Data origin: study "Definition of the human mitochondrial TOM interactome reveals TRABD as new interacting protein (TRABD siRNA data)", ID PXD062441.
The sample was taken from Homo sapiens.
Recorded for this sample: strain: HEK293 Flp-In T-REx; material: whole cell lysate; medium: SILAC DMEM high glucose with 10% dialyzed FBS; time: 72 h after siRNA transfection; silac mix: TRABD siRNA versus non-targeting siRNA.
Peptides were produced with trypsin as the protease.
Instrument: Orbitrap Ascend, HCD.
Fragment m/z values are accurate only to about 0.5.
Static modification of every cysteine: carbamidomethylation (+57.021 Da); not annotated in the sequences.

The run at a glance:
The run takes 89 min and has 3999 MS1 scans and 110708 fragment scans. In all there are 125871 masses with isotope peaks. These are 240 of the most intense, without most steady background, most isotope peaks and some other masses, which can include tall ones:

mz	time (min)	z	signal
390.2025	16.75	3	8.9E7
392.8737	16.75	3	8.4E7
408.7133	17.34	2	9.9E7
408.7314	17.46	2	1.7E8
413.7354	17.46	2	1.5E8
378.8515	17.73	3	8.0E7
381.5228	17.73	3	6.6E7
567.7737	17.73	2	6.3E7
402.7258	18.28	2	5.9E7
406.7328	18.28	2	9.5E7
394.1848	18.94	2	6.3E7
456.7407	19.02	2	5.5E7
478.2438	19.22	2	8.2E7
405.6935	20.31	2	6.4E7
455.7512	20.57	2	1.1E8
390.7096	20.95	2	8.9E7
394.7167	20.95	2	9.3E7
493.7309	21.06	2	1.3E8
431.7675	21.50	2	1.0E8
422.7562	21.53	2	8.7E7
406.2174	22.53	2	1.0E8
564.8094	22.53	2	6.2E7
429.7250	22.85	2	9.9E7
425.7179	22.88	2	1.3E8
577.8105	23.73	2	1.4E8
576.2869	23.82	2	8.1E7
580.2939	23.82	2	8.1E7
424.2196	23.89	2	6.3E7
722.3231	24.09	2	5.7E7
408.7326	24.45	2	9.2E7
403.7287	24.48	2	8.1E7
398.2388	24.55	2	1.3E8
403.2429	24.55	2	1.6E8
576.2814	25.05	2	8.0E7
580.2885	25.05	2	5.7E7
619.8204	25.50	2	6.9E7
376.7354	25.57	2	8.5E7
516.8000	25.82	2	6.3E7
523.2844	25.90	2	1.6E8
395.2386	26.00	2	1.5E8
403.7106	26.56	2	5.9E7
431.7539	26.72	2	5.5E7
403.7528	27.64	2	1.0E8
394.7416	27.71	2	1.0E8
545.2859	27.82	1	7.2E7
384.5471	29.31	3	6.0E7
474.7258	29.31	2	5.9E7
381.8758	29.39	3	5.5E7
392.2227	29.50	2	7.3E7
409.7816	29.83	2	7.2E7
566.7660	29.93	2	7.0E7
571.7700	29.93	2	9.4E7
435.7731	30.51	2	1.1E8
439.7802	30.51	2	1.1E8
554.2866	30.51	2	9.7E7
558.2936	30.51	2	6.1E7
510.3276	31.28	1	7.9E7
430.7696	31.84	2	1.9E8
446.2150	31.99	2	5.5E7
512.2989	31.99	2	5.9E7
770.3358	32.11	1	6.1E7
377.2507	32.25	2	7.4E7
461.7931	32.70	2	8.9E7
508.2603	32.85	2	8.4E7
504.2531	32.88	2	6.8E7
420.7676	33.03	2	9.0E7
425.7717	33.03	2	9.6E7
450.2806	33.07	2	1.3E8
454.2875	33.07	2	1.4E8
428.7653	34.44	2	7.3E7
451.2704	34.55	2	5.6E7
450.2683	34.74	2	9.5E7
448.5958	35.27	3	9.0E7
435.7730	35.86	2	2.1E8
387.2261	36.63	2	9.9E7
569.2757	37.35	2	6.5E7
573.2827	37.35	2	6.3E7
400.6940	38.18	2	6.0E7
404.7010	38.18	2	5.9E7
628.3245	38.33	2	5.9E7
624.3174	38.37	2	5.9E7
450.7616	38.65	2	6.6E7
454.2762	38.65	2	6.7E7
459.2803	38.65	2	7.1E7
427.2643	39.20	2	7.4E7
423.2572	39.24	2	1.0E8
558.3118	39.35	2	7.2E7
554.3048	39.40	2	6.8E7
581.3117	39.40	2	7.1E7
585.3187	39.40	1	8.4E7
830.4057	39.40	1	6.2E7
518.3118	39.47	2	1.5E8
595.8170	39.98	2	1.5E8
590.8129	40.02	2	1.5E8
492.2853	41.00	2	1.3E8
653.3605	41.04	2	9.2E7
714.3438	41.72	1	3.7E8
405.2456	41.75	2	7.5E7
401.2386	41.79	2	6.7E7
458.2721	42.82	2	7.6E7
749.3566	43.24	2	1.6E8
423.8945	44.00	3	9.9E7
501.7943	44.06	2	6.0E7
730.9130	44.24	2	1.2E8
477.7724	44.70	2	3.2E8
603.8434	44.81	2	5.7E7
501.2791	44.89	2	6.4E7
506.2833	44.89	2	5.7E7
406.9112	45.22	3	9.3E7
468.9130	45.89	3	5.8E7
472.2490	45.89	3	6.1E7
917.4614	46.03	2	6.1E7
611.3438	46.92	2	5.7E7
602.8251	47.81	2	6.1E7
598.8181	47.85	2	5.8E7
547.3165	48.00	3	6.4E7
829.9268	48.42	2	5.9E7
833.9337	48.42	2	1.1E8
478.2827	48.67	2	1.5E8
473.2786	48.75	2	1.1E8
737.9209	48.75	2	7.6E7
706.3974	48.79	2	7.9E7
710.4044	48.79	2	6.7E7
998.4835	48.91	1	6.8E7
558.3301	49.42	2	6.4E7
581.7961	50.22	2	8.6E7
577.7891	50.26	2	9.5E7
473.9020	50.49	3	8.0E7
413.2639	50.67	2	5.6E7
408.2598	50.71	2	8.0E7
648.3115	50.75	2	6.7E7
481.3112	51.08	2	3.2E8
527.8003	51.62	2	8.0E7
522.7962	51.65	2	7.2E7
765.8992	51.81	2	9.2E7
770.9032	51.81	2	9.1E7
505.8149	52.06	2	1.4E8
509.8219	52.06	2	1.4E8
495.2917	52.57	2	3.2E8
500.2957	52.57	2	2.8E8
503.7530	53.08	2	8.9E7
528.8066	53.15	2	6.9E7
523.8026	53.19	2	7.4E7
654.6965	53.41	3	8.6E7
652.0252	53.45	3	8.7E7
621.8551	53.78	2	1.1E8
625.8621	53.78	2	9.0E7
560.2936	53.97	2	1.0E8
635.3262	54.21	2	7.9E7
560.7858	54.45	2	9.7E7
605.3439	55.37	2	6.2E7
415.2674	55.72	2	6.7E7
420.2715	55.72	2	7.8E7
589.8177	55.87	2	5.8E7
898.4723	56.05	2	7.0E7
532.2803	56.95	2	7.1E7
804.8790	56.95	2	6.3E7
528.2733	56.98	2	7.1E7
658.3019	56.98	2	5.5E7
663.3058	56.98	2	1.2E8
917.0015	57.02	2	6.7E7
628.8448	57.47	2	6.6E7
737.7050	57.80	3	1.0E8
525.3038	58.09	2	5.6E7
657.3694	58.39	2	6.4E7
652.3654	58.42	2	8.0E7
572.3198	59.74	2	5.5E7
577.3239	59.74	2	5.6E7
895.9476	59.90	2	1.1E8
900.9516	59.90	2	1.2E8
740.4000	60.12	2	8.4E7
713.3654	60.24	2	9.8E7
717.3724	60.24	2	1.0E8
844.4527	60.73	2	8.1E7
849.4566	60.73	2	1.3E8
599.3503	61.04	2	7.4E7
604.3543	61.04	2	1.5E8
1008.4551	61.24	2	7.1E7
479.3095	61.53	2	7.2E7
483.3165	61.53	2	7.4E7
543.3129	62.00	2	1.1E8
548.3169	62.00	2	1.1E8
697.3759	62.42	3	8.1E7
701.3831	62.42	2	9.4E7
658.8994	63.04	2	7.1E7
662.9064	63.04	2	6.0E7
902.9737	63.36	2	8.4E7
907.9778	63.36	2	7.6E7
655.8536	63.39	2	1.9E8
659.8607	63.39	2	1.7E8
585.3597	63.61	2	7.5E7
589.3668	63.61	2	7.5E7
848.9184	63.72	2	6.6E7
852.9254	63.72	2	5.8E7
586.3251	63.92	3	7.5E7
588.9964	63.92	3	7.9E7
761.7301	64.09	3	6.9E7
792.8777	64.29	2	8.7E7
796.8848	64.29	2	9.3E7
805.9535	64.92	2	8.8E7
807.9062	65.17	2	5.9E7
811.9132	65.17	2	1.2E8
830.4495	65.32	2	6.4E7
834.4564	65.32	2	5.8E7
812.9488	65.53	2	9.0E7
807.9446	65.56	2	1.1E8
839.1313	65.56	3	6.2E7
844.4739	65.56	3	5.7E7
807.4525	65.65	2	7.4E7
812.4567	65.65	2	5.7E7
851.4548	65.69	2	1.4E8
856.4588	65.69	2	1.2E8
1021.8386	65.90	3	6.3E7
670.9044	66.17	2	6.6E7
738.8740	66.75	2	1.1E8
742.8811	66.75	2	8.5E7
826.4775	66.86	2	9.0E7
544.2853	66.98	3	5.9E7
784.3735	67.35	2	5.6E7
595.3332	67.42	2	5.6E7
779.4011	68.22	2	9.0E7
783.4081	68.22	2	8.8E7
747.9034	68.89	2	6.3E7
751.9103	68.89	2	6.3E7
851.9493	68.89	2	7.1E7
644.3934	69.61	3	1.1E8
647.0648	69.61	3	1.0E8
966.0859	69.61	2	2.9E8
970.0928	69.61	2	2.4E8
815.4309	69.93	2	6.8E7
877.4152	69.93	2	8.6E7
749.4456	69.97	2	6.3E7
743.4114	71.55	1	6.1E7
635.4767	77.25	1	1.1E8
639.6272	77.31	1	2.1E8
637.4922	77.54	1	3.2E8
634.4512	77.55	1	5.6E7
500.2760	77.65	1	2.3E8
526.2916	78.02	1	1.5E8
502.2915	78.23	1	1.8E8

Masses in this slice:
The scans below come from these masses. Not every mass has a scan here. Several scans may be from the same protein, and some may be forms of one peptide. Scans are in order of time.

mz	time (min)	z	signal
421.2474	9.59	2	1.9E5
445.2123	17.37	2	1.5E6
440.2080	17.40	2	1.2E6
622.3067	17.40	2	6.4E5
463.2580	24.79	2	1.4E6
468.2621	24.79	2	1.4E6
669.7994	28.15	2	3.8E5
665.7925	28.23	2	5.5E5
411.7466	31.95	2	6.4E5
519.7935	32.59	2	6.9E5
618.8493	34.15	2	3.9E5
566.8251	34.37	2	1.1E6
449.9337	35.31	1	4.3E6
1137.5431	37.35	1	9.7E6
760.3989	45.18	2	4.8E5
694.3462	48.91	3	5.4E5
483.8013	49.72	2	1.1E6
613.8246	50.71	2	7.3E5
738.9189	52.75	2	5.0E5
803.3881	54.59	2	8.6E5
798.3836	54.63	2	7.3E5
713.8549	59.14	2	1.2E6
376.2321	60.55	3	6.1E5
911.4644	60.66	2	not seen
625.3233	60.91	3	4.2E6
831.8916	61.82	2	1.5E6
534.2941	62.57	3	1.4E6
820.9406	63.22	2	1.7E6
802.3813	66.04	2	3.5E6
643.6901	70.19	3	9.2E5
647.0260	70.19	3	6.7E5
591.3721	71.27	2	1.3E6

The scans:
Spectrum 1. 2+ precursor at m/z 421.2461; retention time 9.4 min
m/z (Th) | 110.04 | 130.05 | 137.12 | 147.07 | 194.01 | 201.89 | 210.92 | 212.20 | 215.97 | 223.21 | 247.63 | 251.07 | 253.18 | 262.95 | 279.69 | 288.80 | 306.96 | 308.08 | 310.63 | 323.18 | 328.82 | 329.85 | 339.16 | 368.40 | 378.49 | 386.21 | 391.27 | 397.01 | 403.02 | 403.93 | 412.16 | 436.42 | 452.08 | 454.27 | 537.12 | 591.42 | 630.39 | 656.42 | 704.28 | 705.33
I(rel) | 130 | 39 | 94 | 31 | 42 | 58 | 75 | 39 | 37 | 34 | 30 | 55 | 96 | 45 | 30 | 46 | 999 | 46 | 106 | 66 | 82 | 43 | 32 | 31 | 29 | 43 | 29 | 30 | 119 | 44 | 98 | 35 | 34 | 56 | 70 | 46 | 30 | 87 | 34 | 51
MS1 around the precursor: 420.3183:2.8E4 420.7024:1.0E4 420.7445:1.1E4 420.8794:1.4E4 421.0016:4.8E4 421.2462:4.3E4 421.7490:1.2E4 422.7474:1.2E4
What it could be:
* K[+8.0142]NHLEGK[+8.0142] (strong)
Protein: Bifunctional phosphoribosylaminoimidazole carboxylase/phosphoribosylaminoimidazole succinocarboxamide synthetase (PAICS, P22234)
Marked peaks:
110.04,immonium H
137.12,y1-H2O
212.20,y2
223.21,a2
251.07,b2
306.96,b5-H2O²⁺
323.18,y3-H2O
412.16,parent-H2O²⁺
454.27,y4
591.42,y5
630.39,b5
705.33,y6

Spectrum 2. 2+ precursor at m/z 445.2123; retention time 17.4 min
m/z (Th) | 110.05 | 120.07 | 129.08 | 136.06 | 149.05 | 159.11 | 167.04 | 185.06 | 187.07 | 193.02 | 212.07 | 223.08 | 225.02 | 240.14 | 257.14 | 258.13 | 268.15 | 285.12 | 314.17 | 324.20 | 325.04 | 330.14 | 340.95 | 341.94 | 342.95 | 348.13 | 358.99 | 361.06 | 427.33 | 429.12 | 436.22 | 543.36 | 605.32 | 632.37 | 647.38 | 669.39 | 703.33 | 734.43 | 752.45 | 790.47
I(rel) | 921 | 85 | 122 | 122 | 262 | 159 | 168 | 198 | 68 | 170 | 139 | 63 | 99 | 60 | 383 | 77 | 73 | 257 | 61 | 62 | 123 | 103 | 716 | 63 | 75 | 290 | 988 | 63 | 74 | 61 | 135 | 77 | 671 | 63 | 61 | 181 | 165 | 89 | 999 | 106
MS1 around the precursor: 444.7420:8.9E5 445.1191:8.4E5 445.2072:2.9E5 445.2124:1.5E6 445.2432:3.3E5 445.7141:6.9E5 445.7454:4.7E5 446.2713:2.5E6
What it could be:
* HFGAEYR[+10.0083] (very strong)
Protein: Thymidylate synthase (TYMS, P04818)
Marked peaks:
120.07,immonium F
136.06,immonium Y
167.04,y1-H2O
185.06,y1
257.14,a2
285.12,b2
314.17,a3
324.20,b3-H2O
330.14,y2-H2O
348.13,y2
436.22,parent-H2O²⁺
605.32,y5
734.43,y6-H2O
752.45,y6

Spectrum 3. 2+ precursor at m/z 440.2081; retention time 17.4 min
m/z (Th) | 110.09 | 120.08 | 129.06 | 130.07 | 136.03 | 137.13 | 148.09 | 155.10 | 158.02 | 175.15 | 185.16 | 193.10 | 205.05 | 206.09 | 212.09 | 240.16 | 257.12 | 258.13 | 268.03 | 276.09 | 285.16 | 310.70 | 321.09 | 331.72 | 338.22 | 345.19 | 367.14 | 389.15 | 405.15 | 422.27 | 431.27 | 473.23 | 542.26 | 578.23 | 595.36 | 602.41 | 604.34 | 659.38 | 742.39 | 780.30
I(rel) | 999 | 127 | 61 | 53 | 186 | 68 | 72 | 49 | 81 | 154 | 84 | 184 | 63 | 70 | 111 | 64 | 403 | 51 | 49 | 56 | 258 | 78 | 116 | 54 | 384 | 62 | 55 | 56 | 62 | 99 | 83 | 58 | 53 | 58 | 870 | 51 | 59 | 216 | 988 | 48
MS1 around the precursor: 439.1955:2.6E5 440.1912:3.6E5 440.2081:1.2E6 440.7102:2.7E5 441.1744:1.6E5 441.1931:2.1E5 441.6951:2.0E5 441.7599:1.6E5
Relative to scan 2, the neutral mass is about 10.01 Da lighter. Recurring here: scan 2's b2. Moved by the same mass: scan 2's y1 to 175.15, y2 to 338.22, y5 to 595.36, y6 to 742.39.
What it could be:
* HFGAEYR (strong)
Protein: Thymidylate synthase (TYMS, P04818)
Marked peaks:
120.08,immonium F
136.03,immonium Y
175.15,y1
257.12,a2
285.16,b2
321.09,y2-NH3
338.22,y2
431.27,parent-H2O²⁺
542.26,b5
578.23,y5-NH3
595.36,y5
742.39,y6

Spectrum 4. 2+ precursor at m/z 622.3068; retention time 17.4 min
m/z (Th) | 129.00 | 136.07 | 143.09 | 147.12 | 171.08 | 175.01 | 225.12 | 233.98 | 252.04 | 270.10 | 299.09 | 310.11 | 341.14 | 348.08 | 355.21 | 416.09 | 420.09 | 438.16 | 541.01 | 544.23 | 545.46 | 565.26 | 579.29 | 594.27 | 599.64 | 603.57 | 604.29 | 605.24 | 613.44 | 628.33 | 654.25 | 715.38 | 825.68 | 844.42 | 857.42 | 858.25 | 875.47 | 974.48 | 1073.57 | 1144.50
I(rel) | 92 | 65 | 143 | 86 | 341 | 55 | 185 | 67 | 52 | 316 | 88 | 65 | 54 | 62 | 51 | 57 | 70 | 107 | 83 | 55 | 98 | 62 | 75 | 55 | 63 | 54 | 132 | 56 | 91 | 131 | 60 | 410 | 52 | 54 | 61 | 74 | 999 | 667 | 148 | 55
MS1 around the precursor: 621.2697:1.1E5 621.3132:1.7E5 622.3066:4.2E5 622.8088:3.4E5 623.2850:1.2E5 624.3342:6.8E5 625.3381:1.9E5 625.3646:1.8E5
What it could be:
* VAVVCSSNQNR[+10.0083] (very strong)
Protein: RNA polymerase II subunit A C-terminal domain phosphatase SSU72 (SSU72, Q9NP77)
Marked peaks:
143.09,a2
171.08,b2
252.04,b3-H2O
270.10,b3
299.09,y2
341.14,a4
438.16,y7²⁺
541.01,y4
613.44,parent-H2O²⁺
628.33,y5
715.38,y6
857.42,y7-H2O
858.25,y7-NH3
875.47,y7
974.48,y8
1073.57,y9
1144.50,y10

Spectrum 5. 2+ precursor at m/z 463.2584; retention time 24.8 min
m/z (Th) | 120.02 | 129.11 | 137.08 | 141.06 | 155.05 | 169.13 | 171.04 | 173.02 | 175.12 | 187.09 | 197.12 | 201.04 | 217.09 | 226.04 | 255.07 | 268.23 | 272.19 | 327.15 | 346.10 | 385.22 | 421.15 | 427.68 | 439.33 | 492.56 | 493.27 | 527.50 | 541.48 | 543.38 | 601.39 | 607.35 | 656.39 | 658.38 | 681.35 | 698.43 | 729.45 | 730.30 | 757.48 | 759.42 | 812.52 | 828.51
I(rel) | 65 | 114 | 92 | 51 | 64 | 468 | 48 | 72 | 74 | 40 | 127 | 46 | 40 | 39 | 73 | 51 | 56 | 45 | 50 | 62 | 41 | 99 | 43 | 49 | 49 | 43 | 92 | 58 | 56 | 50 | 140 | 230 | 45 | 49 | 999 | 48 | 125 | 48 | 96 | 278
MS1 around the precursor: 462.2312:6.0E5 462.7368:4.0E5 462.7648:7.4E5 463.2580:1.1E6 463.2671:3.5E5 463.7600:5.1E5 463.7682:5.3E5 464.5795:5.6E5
What it could be:
* PVAGSELPR (very strong)
Protein: Thymidylate synthase (TYMS, P04818)
Marked peaks:
169.13,a2
175.12,y1
197.12,b2
268.23,b3
272.19,y2
385.22,y3
541.48,b6
601.39,y5
658.38,y6
729.45,y7
730.30,y7 iso1
828.51,y8

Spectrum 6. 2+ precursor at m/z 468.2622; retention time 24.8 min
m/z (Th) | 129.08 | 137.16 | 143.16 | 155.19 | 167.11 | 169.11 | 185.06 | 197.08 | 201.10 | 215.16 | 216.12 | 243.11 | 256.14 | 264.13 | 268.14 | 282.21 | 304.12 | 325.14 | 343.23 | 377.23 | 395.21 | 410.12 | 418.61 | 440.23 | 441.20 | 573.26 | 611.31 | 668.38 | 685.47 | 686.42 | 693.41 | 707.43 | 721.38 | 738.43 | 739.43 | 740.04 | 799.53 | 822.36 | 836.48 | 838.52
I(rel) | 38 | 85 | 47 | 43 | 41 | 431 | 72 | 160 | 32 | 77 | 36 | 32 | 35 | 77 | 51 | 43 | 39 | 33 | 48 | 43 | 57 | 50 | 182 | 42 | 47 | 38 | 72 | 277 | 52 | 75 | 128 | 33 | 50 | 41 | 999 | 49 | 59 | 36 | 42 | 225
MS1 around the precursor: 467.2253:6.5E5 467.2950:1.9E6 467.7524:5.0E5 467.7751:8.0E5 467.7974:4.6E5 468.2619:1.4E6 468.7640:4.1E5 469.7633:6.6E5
Relative to scan 5, the neutral mass is about 10.01 Da heavier. The peaks in common include that scan's b2 and b3. Shifted by that mass: scan 5's y1 to 185.06, y2 to 282.21, y3 to 395.21, y5 to 611.31, y6 to 668.38.
What it could be:
* PVAGSELPR[+10.0083] (very strong)
Protein: Thymidylate synthase (TYMS, P04818)
Marked peaks:
167.11,y1-H2O
169.11,a2
185.06,y1
197.08,b2
264.13,y2-H2O
268.14,b3
282.21,y2
325.14,b4
377.23,y3-H2O
395.21,y3
611.31,y5
668.38,y6
721.38,y7-H2O
739.43,y7
838.52,y8

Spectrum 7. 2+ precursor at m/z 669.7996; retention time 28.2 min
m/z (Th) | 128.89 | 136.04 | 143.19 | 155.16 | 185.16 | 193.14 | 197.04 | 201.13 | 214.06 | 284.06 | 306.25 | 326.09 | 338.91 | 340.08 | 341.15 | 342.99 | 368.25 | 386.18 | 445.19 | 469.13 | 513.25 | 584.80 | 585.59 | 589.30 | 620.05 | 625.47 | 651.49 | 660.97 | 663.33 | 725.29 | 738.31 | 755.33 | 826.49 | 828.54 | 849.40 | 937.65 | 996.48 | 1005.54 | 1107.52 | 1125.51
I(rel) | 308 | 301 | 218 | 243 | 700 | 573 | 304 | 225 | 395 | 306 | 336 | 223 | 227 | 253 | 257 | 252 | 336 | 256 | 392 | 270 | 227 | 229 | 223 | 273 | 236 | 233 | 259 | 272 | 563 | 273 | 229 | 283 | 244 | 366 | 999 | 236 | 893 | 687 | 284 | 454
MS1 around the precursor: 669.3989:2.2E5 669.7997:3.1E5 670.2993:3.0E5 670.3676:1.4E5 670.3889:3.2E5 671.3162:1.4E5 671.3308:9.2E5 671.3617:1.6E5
What it could be:
* VNEFGESYEEK[+8.0142] (very strong)
Protein: Lipid scramblase CLPTM1L (CLPTM1L, Q96KA5)
Marked peaks:
136.04,immonium Y
155.16,y1
197.04,b2-NH3
214.06,b2
284.06,y2
326.09,b3-NH3
660.97,parent-H2O²⁺
663.33,y5
849.40,y7
996.48,y8
1107.52,y9-H2O
1125.51,y9

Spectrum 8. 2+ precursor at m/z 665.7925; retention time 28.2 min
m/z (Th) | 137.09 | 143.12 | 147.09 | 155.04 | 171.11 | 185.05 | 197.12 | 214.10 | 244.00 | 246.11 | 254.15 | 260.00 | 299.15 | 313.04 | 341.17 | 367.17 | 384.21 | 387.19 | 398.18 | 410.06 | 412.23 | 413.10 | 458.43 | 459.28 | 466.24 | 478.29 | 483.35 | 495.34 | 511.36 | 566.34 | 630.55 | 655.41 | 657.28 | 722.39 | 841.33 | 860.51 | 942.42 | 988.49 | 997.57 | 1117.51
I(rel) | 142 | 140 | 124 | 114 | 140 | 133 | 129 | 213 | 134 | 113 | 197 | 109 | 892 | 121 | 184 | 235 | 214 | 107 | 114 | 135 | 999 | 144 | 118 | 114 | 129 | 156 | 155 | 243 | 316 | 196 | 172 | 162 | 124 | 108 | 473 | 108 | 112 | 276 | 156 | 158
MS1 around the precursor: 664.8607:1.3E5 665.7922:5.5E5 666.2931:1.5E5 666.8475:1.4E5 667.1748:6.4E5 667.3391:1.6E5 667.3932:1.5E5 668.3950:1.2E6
Against scan 7, the neutral mass is about 8.01 Da lighter. Shared peaks include that scan's b2. Shifted by that mass: scan 7's y1 to 147.09, y5 to 655.41, y7 to 841.33, y8 to 988.49, y9 to 1117.51.
What it could be:
* VNEFGESYEEK (very strong)
Protein: Lipid scramblase CLPTM1L (CLPTM1L, Q96KA5)
Marked peaks:
147.09,y1
197.12,b2-NH3
214.10,b2
387.19,y3-H2O
412.23,y7-H2O²⁺
655.41,y5
841.33,y7
988.49,y8
1117.51,y9

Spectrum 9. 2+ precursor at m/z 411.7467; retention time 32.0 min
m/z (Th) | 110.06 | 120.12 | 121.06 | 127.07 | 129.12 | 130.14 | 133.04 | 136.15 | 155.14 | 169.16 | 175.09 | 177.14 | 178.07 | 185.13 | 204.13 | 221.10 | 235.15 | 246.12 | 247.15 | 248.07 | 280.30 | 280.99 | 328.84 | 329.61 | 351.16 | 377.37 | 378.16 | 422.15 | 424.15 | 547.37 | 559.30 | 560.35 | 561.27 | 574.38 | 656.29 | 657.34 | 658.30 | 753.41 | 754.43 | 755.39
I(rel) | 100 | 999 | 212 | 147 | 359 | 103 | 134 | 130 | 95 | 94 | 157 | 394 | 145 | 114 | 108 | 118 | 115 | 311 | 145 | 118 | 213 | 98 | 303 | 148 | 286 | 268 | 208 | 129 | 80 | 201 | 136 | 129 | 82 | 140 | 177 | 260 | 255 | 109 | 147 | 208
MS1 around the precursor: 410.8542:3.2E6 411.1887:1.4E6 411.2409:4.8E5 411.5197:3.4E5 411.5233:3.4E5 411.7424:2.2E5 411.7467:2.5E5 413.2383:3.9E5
What it could be: unassigned

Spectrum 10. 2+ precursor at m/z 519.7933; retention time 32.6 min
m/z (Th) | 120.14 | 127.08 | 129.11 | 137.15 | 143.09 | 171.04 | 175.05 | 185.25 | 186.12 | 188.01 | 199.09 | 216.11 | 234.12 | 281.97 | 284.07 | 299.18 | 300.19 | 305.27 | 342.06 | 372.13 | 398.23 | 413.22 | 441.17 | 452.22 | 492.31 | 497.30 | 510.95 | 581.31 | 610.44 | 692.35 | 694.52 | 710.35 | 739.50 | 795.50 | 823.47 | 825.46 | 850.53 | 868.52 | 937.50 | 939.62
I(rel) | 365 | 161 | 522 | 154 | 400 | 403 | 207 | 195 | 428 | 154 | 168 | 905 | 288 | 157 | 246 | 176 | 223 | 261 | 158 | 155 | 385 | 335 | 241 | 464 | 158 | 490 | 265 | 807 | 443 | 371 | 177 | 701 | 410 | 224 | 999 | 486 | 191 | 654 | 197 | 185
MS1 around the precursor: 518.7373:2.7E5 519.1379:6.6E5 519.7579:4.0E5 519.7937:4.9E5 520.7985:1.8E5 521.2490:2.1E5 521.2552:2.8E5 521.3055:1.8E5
What it could be:
* VAEELVAAAR[+10.0083] (very strong)
Protein: Protein phosphatase 1F (PPM1F, P49593)
Marked peaks:
143.09,a2
171.04,b2
185.25,y1
300.19,b3
398.23,y4
497.30,y5
510.95,parent-H2O²⁺
610.44,y6
739.50,y7
850.53,y8-H2O
868.52,y8
939.62,y9

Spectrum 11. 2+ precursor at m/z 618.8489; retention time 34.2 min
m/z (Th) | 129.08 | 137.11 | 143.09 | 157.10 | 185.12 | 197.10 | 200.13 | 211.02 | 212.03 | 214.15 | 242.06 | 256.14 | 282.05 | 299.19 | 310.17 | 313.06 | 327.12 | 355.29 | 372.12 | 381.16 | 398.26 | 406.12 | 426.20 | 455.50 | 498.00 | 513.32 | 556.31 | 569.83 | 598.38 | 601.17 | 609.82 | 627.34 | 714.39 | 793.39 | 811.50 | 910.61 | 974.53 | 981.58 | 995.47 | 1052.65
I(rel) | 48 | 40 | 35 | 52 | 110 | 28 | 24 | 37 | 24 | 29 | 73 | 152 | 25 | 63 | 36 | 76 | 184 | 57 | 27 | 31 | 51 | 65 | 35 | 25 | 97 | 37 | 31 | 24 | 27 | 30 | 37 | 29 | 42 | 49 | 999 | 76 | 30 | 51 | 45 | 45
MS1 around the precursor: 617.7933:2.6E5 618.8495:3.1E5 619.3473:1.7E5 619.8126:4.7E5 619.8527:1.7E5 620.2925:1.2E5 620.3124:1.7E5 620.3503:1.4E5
What it could be:
* ALAAVPSAGSVQR[+10.0083] (very strong)
Protein: Protein scribble homolog (SCRIB, Q14160)
Marked peaks:
157.10,a2
185.12,y1 or b2
256.14,b3
299.19,a4
313.06,y2
327.12,b4
398.26,a5
426.20,b5
556.31,y5
609.82,parent-H2O²⁺
627.34,y6
714.39,y7
793.39,y8-H2O
811.50,y8
910.61,y9
981.58,y10

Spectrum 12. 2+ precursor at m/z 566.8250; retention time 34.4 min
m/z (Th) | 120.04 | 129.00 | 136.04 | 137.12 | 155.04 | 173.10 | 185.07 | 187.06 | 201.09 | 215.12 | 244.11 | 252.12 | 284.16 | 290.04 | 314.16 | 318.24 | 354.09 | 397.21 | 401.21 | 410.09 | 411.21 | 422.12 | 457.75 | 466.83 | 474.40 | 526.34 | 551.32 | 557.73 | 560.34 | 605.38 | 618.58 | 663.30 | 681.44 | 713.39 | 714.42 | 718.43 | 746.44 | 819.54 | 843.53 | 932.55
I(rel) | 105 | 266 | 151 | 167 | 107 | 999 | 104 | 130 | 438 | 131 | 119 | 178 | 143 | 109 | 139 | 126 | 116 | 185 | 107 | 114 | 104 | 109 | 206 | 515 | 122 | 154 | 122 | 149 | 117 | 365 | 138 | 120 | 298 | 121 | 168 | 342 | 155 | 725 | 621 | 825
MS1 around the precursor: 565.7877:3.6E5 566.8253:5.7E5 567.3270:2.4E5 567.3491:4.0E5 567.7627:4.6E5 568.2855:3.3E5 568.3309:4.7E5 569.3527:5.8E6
What it could be:
* SILTLSHEPK[+8.0142] (very strong)
Protein: E3 ubiquitin-protein ligase HUWE1 (HUWE1, Q7Z6Z7)
Marked peaks:
137.12,y1-H2O
155.04,y1
173.10,a2
201.09,b2
252.12,y2
314.16,b3
397.21,b4-H2O
466.83,y8²⁺
557.73,parent-H2O²⁺
605.38,y5
718.43,y6
819.54,y7
932.55,y8

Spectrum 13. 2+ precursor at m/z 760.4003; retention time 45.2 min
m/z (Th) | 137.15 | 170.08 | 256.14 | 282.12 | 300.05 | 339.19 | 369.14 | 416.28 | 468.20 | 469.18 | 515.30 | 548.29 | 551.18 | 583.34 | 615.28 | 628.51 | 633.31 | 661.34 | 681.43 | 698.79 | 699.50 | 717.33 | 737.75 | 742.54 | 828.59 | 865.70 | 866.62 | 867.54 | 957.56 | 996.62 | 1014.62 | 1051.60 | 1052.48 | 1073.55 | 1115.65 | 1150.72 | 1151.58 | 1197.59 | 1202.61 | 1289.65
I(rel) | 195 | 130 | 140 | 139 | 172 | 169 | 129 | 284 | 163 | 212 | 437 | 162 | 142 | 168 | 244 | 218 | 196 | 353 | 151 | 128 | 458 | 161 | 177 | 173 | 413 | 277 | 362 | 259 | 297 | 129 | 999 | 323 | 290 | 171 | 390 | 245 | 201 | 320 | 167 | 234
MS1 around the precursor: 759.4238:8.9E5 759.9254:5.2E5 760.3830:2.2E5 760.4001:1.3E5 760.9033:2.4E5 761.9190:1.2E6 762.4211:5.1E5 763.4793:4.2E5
What it could be:
* WK[+8.0142]DTDEADLVLAK[+8.0142] (weak)
Protein: Chromobox protein homolog 5 (CBX5, P45973), if the peptide is right
Marked peaks:
137.15,y1-H2O
339.19,y3
737.75,y7
866.62,y8
867.54,y8 iso1
1197.59,y11

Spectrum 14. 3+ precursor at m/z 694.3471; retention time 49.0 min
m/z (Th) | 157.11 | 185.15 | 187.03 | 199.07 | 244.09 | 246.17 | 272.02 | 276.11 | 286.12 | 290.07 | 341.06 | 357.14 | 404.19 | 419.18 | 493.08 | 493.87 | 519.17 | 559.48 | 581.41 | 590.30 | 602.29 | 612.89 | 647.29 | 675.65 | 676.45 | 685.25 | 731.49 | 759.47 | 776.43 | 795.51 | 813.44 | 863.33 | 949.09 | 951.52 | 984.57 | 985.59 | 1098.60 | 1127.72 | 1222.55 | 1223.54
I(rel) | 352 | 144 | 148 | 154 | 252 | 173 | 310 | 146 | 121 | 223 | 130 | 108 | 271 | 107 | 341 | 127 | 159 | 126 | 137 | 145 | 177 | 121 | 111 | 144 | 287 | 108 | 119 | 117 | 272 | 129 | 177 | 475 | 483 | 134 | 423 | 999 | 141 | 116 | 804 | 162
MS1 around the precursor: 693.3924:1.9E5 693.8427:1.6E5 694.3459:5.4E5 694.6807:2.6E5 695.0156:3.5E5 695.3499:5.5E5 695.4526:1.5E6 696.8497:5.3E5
What it could be:
* AIGDVFQKPYVSGEADAASR (very strong)
Protein: Protein phosphatase 1F (PPM1F, P49593)
Marked peaks:
157.11,a2 or y1-H2O
185.15,b2
244.09,y2-H2O
357.14,b4
404.19,y4
519.17,y5
590.30,y6
675.65,y13²⁺
731.49,b7 or y14-NH3²⁺
776.43,y8
813.44,y15²⁺
863.33,y9
949.09,y18²⁺
1222.55,y12
1223.54,y12 iso1

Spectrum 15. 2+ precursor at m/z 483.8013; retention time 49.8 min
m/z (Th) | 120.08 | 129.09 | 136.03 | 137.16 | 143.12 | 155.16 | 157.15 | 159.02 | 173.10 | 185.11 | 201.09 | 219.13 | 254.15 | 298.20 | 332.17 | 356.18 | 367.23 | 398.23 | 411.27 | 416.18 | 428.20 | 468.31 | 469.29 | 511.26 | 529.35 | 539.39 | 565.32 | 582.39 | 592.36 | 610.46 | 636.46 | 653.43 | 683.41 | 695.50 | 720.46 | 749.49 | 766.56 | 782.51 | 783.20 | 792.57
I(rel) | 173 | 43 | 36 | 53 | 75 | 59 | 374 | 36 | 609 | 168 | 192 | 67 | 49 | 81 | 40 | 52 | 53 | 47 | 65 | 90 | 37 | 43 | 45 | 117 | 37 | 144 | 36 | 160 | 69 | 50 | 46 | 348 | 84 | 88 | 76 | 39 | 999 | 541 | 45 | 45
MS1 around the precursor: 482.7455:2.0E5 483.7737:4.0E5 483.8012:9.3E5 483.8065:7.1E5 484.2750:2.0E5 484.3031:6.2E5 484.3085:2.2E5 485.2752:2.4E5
What it could be:
* TVLNQILR[+10.0083] (very strong)
Protein: E3 ubiquitin-protein ligase HUWE1 (HUWE1, Q7Z6Z7)
Marked peaks:
173.10,a2
185.11,y1
201.09,b2
298.20,y2
428.20,b4
539.39,y4
636.46,y5-NH3
653.43,y5
749.49,y6-NH3
766.56,y6
782.51,b7

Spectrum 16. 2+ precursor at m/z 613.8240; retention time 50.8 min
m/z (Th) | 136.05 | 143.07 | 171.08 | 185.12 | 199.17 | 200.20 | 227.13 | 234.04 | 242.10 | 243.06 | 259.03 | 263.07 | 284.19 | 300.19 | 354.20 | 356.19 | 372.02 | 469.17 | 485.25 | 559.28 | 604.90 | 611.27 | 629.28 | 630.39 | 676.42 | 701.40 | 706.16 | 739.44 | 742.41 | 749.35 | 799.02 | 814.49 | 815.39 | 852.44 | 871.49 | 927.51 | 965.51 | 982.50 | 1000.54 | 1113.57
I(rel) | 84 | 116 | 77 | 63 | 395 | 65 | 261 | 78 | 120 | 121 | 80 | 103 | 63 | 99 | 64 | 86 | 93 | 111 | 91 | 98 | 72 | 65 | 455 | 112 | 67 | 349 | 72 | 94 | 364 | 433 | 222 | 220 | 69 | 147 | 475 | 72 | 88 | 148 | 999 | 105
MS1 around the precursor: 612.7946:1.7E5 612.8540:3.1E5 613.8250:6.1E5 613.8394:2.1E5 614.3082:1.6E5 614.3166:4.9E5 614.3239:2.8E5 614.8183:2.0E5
What it could be:
* LLEEICNLGR[+10.0083] (very strong)
Protein: E3 ubiquitin-protein ligase HUWE1 (HUWE1, Q7Z6Z7)
Marked peaks:
185.12,y1
199.17,a2
227.13,b2
242.10,y2
356.19,b3
372.02,y6²⁺
469.17,y4
485.25,b4
604.90,parent-H2O²⁺
611.27,y5-H2O
629.28,y5
630.39,y5 iso1
742.41,y6
871.49,y7
982.50,y8-H2O
1000.54,y8
1113.57,y9

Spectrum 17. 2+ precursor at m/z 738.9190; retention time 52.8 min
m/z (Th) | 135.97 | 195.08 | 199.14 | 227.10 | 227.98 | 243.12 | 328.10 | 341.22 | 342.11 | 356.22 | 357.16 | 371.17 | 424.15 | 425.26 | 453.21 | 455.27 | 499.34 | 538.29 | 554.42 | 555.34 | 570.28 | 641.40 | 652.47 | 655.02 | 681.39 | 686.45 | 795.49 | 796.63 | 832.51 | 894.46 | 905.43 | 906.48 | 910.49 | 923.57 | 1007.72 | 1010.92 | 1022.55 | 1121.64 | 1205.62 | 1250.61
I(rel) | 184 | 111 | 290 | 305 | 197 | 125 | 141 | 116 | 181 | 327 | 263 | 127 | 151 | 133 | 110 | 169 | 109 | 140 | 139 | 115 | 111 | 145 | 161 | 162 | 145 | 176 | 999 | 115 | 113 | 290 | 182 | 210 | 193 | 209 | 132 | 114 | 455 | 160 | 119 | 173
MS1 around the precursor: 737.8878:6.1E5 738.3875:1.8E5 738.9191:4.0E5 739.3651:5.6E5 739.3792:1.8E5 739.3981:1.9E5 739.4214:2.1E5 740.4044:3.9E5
What it could be:
* LLEVVQPCLQAAK[+8.0142] (very strong)
Protein: E3 ubiquitin-protein ligase HUWE1 (HUWE1, Q7Z6Z7)
Marked peaks:
199.14,a2
227.10,b2
328.10,a3
356.22,b3
425.26,y4
455.27,b4
538.29,y5
554.42,b5
681.39,y6-NH3
795.49,y7
796.63,y7 iso1
905.43,y8-H2O
906.48,y8-NH3
923.57,y8
1022.55,y9
1121.64,y10
1250.61,y11

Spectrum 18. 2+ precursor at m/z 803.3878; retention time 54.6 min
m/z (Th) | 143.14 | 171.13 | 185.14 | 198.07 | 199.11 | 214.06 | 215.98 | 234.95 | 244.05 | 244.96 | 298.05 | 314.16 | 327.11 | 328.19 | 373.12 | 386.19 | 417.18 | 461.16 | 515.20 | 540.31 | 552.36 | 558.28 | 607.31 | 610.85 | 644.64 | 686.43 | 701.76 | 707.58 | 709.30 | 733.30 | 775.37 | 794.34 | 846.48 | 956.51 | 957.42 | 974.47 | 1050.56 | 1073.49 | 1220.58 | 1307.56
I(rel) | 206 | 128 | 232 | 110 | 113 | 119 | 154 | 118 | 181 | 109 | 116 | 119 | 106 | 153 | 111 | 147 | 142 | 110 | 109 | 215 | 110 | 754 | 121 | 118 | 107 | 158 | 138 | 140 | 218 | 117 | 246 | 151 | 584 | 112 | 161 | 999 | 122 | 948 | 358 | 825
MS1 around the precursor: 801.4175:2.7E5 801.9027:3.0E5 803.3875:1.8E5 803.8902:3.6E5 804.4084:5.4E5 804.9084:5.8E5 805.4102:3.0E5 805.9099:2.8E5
What it could be:
* GLQSFVQCQPFER[+10.0083] (very strong)
Protein: E3 ubiquitin-protein ligase HUWE1 (HUWE1, Q7Z6Z7)
Marked peaks:
143.14,a2
171.13,b2
185.14,y1
314.16,y2
386.19,b4
461.16,y3
515.20,b5-H2O
540.31,y4-H2O
558.28,y4
610.85,y9²⁺
686.43,y5
709.30,y11-H2O²⁺
775.37,y12²⁺
794.34,parent-H2O²⁺
846.48,y6
956.51,y7-H2O
957.42,y7-NH3
974.47,y7
1073.49,y8
1220.58,y9
1307.56,y10

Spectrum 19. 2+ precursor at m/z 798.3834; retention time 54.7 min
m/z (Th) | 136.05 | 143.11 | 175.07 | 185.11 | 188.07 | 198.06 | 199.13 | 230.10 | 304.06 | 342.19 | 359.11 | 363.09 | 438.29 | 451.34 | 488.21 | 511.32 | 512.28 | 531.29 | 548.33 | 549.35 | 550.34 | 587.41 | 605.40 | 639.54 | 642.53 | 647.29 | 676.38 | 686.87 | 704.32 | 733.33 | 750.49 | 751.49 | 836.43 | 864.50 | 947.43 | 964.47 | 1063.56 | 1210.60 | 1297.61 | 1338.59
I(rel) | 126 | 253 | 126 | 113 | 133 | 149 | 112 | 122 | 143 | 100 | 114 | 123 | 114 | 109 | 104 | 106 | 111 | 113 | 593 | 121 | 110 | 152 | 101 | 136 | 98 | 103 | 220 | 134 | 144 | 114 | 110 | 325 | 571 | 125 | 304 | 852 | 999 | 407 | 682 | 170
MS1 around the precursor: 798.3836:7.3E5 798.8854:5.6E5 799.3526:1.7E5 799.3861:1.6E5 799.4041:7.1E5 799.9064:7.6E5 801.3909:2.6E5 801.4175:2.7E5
Against scan 18, this peptide measures about 10.01 Da lighter. Moved by the same mass: that scan's y1 to 175.07, y2 to 304.06, y3 to 451.34, y4 to 548.33, y5 to 676.38.
What it could be:
* GLQSFVQCQPFER (very strong)
Protein: E3 ubiquitin-protein ligase HUWE1 (HUWE1, Q7Z6Z7)
Marked peaks:
143.11,a2
175.07,y1
304.06,y2
451.34,y3
531.29,y4-NH3
548.33,y4
549.35,y4 iso1
676.38,y5
704.32,y11-H2O²⁺
836.43,y6
947.43,y7-NH3
964.47,y7
1063.56,y8
1210.60,y9
1297.61,y10

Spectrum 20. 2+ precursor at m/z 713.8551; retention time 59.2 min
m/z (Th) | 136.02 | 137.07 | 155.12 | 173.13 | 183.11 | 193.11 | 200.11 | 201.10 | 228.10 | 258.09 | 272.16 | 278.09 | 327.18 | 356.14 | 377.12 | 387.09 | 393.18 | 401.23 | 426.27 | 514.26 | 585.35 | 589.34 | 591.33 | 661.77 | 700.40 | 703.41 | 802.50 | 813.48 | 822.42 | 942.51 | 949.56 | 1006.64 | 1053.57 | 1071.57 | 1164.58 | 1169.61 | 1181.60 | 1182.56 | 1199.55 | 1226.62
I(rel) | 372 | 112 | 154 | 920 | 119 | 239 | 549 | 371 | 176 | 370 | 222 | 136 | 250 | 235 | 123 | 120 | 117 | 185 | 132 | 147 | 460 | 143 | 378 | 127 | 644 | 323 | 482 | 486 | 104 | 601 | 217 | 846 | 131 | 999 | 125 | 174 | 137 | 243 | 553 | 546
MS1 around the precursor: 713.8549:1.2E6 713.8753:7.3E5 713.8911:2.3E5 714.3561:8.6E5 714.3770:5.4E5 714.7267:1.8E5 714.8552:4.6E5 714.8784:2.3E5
What it could be:
* NLQEEIDALESR[+10.0083] (very strong)
Protein: Prefoldin subunit 4 (PFDN4, Q9NQP4)
Marked peaks:
200.11,a2
228.10,b2
272.16,y2
356.14,b3
401.23,y3
514.26,y4
585.35,y5
700.40,y6
813.48,y7
942.51,y8
1053.57,y9-H2O
1071.57,y9
1181.60,y10-H2O
1182.56,y10-NH3
1199.55,y10

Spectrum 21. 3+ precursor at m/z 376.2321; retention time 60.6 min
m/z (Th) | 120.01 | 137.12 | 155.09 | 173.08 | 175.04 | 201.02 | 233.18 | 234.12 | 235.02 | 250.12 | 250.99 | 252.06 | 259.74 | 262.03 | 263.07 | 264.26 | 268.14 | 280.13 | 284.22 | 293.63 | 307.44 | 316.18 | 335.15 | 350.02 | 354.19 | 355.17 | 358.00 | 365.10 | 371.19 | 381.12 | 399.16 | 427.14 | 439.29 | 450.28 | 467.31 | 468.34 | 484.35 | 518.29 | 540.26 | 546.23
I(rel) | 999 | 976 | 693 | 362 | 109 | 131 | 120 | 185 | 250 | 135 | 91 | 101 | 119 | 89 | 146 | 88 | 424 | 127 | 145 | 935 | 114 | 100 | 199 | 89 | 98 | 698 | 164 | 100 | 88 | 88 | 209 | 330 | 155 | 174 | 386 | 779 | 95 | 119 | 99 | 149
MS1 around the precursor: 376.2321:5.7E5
What it could be:
* FK[+8.0142]DFLLSLK[+8.0142] (very strong)
Protein: Kinectin (KTN1, Q86UP2)
Marked peaks:
120.01,immonium F
137.12,y1-H2O
155.09,y1
250.12,y2-H2O
268.14,y2
284.22,b2
355.17,y3
371.19,a3
381.12,b3-H2O
399.16,b3
468.34,y4
546.23,b4

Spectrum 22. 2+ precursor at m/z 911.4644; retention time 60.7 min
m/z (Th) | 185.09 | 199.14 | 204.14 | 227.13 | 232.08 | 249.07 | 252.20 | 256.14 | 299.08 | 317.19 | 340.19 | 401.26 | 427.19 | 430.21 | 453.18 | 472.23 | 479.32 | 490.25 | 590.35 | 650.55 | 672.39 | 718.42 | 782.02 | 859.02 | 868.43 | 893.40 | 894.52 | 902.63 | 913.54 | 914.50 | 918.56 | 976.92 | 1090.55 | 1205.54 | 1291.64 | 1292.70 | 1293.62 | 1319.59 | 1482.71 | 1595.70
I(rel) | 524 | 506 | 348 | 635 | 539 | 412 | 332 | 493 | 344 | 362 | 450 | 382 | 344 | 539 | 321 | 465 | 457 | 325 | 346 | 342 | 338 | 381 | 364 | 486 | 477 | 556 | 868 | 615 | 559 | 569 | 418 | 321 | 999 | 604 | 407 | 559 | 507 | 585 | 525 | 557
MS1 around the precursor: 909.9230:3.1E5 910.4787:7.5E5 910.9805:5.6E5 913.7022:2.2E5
What it could be:
* LILYNDGDSLQYIER[+10.0083] (very strong)
Protein: Serine/threonine-protein kinase PLK1 (PLK1, P53350)
Marked peaks:
185.09,y1
199.14,a2
227.13,b2
340.19,b3
427.19,y3
590.35,y4
718.42,y5
902.63,parent-H2O²⁺
918.56,y7
1090.55,y9
1205.54,y10
1319.59,y11
1482.71,y12
1595.70,y13

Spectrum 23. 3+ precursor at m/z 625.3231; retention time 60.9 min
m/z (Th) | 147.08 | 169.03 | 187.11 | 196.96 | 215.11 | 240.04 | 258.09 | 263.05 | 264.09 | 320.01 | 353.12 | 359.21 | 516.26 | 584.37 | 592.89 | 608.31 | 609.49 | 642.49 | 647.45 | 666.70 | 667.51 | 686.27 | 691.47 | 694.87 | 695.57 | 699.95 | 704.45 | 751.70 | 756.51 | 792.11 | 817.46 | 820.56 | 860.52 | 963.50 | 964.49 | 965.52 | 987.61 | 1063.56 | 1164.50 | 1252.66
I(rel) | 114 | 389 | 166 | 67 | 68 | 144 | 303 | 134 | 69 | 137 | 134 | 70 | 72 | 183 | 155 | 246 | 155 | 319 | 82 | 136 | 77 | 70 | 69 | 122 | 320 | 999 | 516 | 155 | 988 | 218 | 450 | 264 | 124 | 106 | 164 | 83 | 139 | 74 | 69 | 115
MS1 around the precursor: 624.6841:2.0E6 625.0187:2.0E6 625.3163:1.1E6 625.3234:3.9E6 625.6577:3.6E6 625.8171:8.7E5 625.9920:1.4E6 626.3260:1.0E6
What it could be:
* PSSPLRVAVVCSSNQNR with an M+3 precursor (very weak)
Protein: RNA polymerase II subunit A C-terminal domain phosphatase SSU72 (SSU72, Q9NP77), if the peptide is right
Marked peaks:
320.01,b6²⁺
353.12,y6²⁺
608.31,y11-H2O²⁺
686.27,y12-H2O²⁺
695.57,y12²⁺
751.70,y13²⁺
792.11,b15²⁺
964.49,y8
965.52,y8 iso1
1063.56,y9

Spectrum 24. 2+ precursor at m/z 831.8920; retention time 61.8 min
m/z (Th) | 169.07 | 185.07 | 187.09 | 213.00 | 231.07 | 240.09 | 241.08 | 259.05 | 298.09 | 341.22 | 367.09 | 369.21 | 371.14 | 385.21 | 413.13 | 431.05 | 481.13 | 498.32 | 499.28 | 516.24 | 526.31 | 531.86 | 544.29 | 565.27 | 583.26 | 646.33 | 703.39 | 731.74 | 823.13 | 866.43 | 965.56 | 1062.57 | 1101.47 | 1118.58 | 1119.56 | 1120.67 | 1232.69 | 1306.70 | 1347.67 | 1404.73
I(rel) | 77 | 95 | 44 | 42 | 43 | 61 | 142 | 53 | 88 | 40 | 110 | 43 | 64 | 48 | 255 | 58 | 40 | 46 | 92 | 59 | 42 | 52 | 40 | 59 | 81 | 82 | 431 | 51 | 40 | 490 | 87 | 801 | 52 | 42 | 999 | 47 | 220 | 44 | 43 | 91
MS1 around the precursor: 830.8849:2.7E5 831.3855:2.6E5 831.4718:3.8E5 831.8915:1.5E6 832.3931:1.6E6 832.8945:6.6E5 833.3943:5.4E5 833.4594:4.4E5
What it could be:
* EEGDLGPVYGFQWR[+10.0083] (very strong)
Protein: Thymidylate synthase (TYMS, P04818)
Marked peaks:
185.07,y1
231.07,a2
241.08,b2-H2O
259.05,b2
298.09,b3-H2O
371.14,y2
413.13,b4-H2O
431.05,b4
499.28,y3
516.24,a5
526.31,b5-H2O
531.86,y8²⁺
544.29,b5
583.26,b6-H2O
646.33,y4
703.39,y5
823.13,parent-H2O²⁺
866.43,y6
965.56,y7
1062.57,y8
1101.47,y9-H2O
1119.56,y9
1120.67,y9 iso1
1232.69,y10
1347.67,y11
1404.73,y12

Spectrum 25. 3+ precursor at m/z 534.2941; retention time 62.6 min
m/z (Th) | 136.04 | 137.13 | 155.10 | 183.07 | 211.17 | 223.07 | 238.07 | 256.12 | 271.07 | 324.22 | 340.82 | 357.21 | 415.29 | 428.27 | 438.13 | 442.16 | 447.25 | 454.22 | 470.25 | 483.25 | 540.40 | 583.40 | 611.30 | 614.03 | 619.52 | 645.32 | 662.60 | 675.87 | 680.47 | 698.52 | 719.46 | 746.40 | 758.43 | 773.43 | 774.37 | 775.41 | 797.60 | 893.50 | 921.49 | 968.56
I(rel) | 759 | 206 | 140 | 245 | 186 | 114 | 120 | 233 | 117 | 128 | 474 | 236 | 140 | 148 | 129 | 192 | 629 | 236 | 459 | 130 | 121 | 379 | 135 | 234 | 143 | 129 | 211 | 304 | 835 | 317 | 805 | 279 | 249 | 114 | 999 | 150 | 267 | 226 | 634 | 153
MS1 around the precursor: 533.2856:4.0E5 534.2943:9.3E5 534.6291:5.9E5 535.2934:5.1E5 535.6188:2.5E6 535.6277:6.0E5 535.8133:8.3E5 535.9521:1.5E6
What it could be:
* YSLR[+10.0083]DEFPLLTTK[+8.0142] (very strong)
Protein: Thymidylate synthase (TYMS, P04818)
Marked peaks:
136.04,immonium Y
155.10,y1
223.07,a2
256.12,y2
340.82,y6²⁺
357.21,y3
470.25,y4
583.40,y5
614.03,b10-H2O²⁺
619.52,y10²⁺
645.32,b5
675.87,y11²⁺
680.47,y6
719.46,y12²⁺
774.37,b6
775.41,b6 iso1
921.49,b7

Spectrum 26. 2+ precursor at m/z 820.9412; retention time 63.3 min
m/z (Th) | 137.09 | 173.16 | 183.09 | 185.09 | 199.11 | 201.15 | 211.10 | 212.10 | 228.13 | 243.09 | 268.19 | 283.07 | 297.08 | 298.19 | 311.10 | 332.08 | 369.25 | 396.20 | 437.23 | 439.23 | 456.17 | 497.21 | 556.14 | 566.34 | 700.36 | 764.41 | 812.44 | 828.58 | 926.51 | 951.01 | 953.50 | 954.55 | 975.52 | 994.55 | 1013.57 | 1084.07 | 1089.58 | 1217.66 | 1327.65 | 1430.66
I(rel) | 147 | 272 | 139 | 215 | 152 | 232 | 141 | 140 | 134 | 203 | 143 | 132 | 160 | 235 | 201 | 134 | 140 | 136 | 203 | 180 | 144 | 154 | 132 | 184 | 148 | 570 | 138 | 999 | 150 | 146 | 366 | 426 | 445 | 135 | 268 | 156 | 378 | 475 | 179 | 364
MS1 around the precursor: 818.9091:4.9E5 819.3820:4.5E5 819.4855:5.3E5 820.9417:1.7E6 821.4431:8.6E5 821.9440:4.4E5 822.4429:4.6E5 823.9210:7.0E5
What it could be:
* LPGGVQNFPQFSALR[+10.0083] (very strong)
Protein: E3 ubiquitin-protein ligase HUWE1 (HUWE1, Q7Z6Z7)
Marked peaks:
183.09,a2
185.09,y1
211.10,b2
268.19,b3
298.19,y2
369.25,y3
396.20,a5
439.23,y4-NH3
456.17,y4
764.41,y14²⁺
828.58,y7
975.52,y8
1089.58,y9
1217.66,y10
1430.66,y13

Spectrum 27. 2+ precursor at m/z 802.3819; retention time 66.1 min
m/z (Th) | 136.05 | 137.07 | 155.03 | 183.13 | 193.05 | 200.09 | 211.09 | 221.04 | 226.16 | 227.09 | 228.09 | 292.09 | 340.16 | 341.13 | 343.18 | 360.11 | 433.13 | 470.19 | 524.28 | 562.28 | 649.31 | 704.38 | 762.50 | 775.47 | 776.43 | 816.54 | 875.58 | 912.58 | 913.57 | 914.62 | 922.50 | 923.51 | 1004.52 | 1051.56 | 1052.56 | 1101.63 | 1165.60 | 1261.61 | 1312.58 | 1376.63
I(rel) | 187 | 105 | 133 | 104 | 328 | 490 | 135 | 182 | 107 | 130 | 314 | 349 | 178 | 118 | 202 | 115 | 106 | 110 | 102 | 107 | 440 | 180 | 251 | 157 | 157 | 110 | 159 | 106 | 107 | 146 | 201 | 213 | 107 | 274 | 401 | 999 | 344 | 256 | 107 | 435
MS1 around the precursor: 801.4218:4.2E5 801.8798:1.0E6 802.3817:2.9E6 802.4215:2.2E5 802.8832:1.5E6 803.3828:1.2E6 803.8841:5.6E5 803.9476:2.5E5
What it could be:
* NLDCPELISEFMK[+8.0142] (very strong)
Protein: Chromobox protein homolog 5 (CBX5, P45973)
Marked peaks:
155.03,y1
200.09,a2
211.09,b2-NH3
228.09,b2
343.18,b3
433.13,y3
562.28,y4
649.31,y5
762.50,y6
875.58,y7
1004.52,y8
1101.63,y9
1261.61,y10
1376.63,y11

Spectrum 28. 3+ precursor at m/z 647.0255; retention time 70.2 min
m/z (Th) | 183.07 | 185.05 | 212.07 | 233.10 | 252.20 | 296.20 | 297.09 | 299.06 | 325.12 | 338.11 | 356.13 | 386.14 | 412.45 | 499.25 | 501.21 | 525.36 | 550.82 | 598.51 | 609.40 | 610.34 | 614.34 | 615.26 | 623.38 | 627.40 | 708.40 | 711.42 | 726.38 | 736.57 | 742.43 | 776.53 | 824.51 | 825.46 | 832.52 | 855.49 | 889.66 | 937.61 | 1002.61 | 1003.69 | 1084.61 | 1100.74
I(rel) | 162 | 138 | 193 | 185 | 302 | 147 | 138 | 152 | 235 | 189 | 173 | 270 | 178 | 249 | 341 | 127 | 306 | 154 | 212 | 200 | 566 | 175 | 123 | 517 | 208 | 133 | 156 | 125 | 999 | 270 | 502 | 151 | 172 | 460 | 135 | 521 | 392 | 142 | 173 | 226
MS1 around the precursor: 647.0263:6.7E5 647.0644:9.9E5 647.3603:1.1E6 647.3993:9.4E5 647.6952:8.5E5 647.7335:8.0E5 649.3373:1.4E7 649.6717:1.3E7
What it could be:
* TVHYLPILFIDQLSNR[+10.0083] (very strong)
Protein: Lipid scramblase CLPTM1L (CLPTM1L, Q96KA5)
Marked peaks:
183.07,b2-H2O
185.05,y1
299.06,y2
338.11,b3
356.13,b6²⁺
386.14,y3
499.25,y4
501.21,b4
609.40,y5-H2O
614.34,b5
615.26,b5 iso1
627.40,y5
711.42,b6
742.43,y6
824.51,b7
825.46,b7 iso1
855.49,y7
937.61,b8
1002.61,y8
1003.69,y8 iso1
1084.61,b9

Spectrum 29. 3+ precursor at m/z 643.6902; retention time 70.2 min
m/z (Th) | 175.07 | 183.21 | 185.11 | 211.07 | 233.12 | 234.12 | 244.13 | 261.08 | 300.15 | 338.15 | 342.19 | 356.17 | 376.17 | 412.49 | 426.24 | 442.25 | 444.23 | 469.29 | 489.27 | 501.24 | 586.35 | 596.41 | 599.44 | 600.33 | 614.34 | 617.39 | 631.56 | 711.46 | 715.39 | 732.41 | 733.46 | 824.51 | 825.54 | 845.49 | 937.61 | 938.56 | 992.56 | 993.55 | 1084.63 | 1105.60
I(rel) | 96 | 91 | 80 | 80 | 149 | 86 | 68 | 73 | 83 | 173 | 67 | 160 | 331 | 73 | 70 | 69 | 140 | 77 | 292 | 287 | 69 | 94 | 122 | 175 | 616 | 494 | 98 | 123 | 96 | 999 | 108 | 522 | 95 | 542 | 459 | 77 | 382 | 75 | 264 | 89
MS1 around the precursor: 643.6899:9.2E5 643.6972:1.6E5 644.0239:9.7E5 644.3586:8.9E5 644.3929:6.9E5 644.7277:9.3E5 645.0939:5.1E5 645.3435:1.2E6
Compared with scan 28, this peptide measures about 10.01 Da lighter. Shared peaks include that scan's b3, b4, b5, b6, b6²⁺, b7, b8 and b9. Moved by the same mass: that scan's y1 to 175.07, y3 to 376.17, y4 to 489.27, y5 to 617.39, y6 to 732.41.
What it could be:
* TVHYLPILFIDQLSNR (very strong)
Protein: Lipid scramblase CLPTM1L (CLPTM1L, Q96KA5)
Marked peaks:
175.07,y1
183.21,b2-H2O
338.15,b3
356.17,b6²⁺
376.17,y3
469.29,b8²⁺
489.27,y4
501.24,b4
586.35,a5
596.41,b5-H2O
599.44,b10²⁺ or y5-H2O
600.33,y5-NH3
614.34,b5
617.39,y5
711.46,b6
715.39,y6-NH3 or y12²⁺
732.41,y6
733.46,y6 iso1
824.51,b7
825.54,b7 iso1
845.49,y7
937.61,b8
938.56,b8 iso1
992.56,y8
993.55,y8 iso1
1084.63,b9
1105.60,y9

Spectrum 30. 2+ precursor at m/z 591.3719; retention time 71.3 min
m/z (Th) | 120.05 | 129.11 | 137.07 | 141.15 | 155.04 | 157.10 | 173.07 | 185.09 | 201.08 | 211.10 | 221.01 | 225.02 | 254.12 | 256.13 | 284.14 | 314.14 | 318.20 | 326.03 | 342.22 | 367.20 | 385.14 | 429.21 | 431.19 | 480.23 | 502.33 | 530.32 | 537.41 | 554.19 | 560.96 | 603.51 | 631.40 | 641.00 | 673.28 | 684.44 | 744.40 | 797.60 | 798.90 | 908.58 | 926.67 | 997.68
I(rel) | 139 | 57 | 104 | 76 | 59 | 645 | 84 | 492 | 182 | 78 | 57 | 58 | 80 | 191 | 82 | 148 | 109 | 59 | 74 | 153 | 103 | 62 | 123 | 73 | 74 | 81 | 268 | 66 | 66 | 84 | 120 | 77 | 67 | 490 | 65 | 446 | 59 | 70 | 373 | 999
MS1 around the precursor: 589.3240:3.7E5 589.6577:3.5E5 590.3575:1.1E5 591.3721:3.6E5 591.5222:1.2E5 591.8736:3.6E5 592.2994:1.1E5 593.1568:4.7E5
What it could be:
* ALAELFGLLVK[+8.0142] (very strong)
Protein: E3 ubiquitin-protein ligase HUWE1 (HUWE1, Q7Z6Z7)
Marked peaks:
120.05,immonium F
137.07,y1-H2O
155.04,y1
157.10,a2
185.09,b2
254.12,y2
256.13,b3
367.20,b4-H2O or y3
385.14,b4
537.41,y5
684.44,y6
797.60,y7
908.58,y8-H2O
926.67,y8
997.68,y9

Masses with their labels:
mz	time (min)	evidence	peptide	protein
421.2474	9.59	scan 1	K[+8.0142]NHLEGK[+8.0142]	PAICS
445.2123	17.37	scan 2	HFGAEYR[+10.0083]	TYMS
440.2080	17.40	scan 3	HFGAEYR	TYMS
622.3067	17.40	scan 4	VAVVCSSNQNR[+10.0083]	SSU72
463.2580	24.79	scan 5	PVAGSELPR	TYMS
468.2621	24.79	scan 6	PVAGSELPR[+10.0083]	TYMS
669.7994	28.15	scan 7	VNEFGESYEEK[+8.0142]	CLPTM1L
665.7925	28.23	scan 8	VNEFGESYEEK	CLPTM1L
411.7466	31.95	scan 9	not assigned	-
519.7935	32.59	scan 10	VAEELVAAAR[+10.0083]	PPM1F
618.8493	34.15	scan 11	ALAAVPSAGSVQR[+10.0083]	SCRIB
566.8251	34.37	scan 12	SILTLSHEPK[+8.0142]	HUWE1
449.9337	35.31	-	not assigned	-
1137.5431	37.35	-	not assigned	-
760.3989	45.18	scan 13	WK[+8.0142]DTDEADLVLAK[+8.0142] (only a guess)	CBX5, if the peptide is right
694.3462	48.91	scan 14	AIGDVFQKPYVSGEADAASR	PPM1F
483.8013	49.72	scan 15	TVLNQILR[+10.0083]	HUWE1
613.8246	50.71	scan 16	LLEEICNLGR[+10.0083]	HUWE1
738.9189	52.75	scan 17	LLEVVQPCLQAAK[+8.0142]	HUWE1
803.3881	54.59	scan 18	GLQSFVQCQPFER[+10.0083]	HUWE1
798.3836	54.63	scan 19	GLQSFVQCQPFER	HUWE1
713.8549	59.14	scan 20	NLQEEIDALESR[+10.0083]	PFDN4
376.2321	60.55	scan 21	FK[+8.0142]DFLLSLK[+8.0142]	KTN1
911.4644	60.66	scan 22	LILYNDGDSLQYIER[+10.0083]	PLK1
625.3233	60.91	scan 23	PSSPLRVAVVCSSNQNR with an M+3 precursor (only a guess)	SSU72, if the peptide is right
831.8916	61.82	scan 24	EEGDLGPVYGFQWR[+10.0083]	TYMS
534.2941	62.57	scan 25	YSLR[+10.0083]DEFPLLTTK[+8.0142]	TYMS
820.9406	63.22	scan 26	LPGGVQNFPQFSALR[+10.0083]	HUWE1
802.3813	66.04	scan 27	NLDCPELISEFMK[+8.0142]	CBX5
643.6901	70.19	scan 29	TVHYLPILFIDQLSNR	CLPTM1L
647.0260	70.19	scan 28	TVHYLPILFIDQLSNR[+10.0083]	CLPTM1L
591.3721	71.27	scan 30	ALAELFGLLVK[+8.0142]	HUWE1

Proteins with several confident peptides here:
- Scans 2, 3, 5, 6, 24 and 25: 4 peptides of Thymidylate synthase (TYMS, P04818). These scans cover residues 2-10, 65-77 and 127-147 of its 313 residues.
- Scans 7, 8, 28 and 29: 2 peptides of Lipid scramblase CLPTM1L (CLPTM1L, Q96KA5). These scans cover residues 206-221 and 520-530 of its 538 residues.
- Scans 10 and 14: 2 peptides of Protein phosphatase 1F (PPM1F, P49593). These scans cover residues 327-346 and 389-398 of its 454 residues.
- Scans 12, 15, 16, 17, 18, 19, 26 and 30: 7 peptides of E3 ubiquitin-protein ligase HUWE1 (HUWE1, Q7Z6Z7). These scans cover residues 617-629, 684-693, 830-839, 1062-1072, 1226-1240, 1560-1572 and 3964-3971 of its 4374 residues.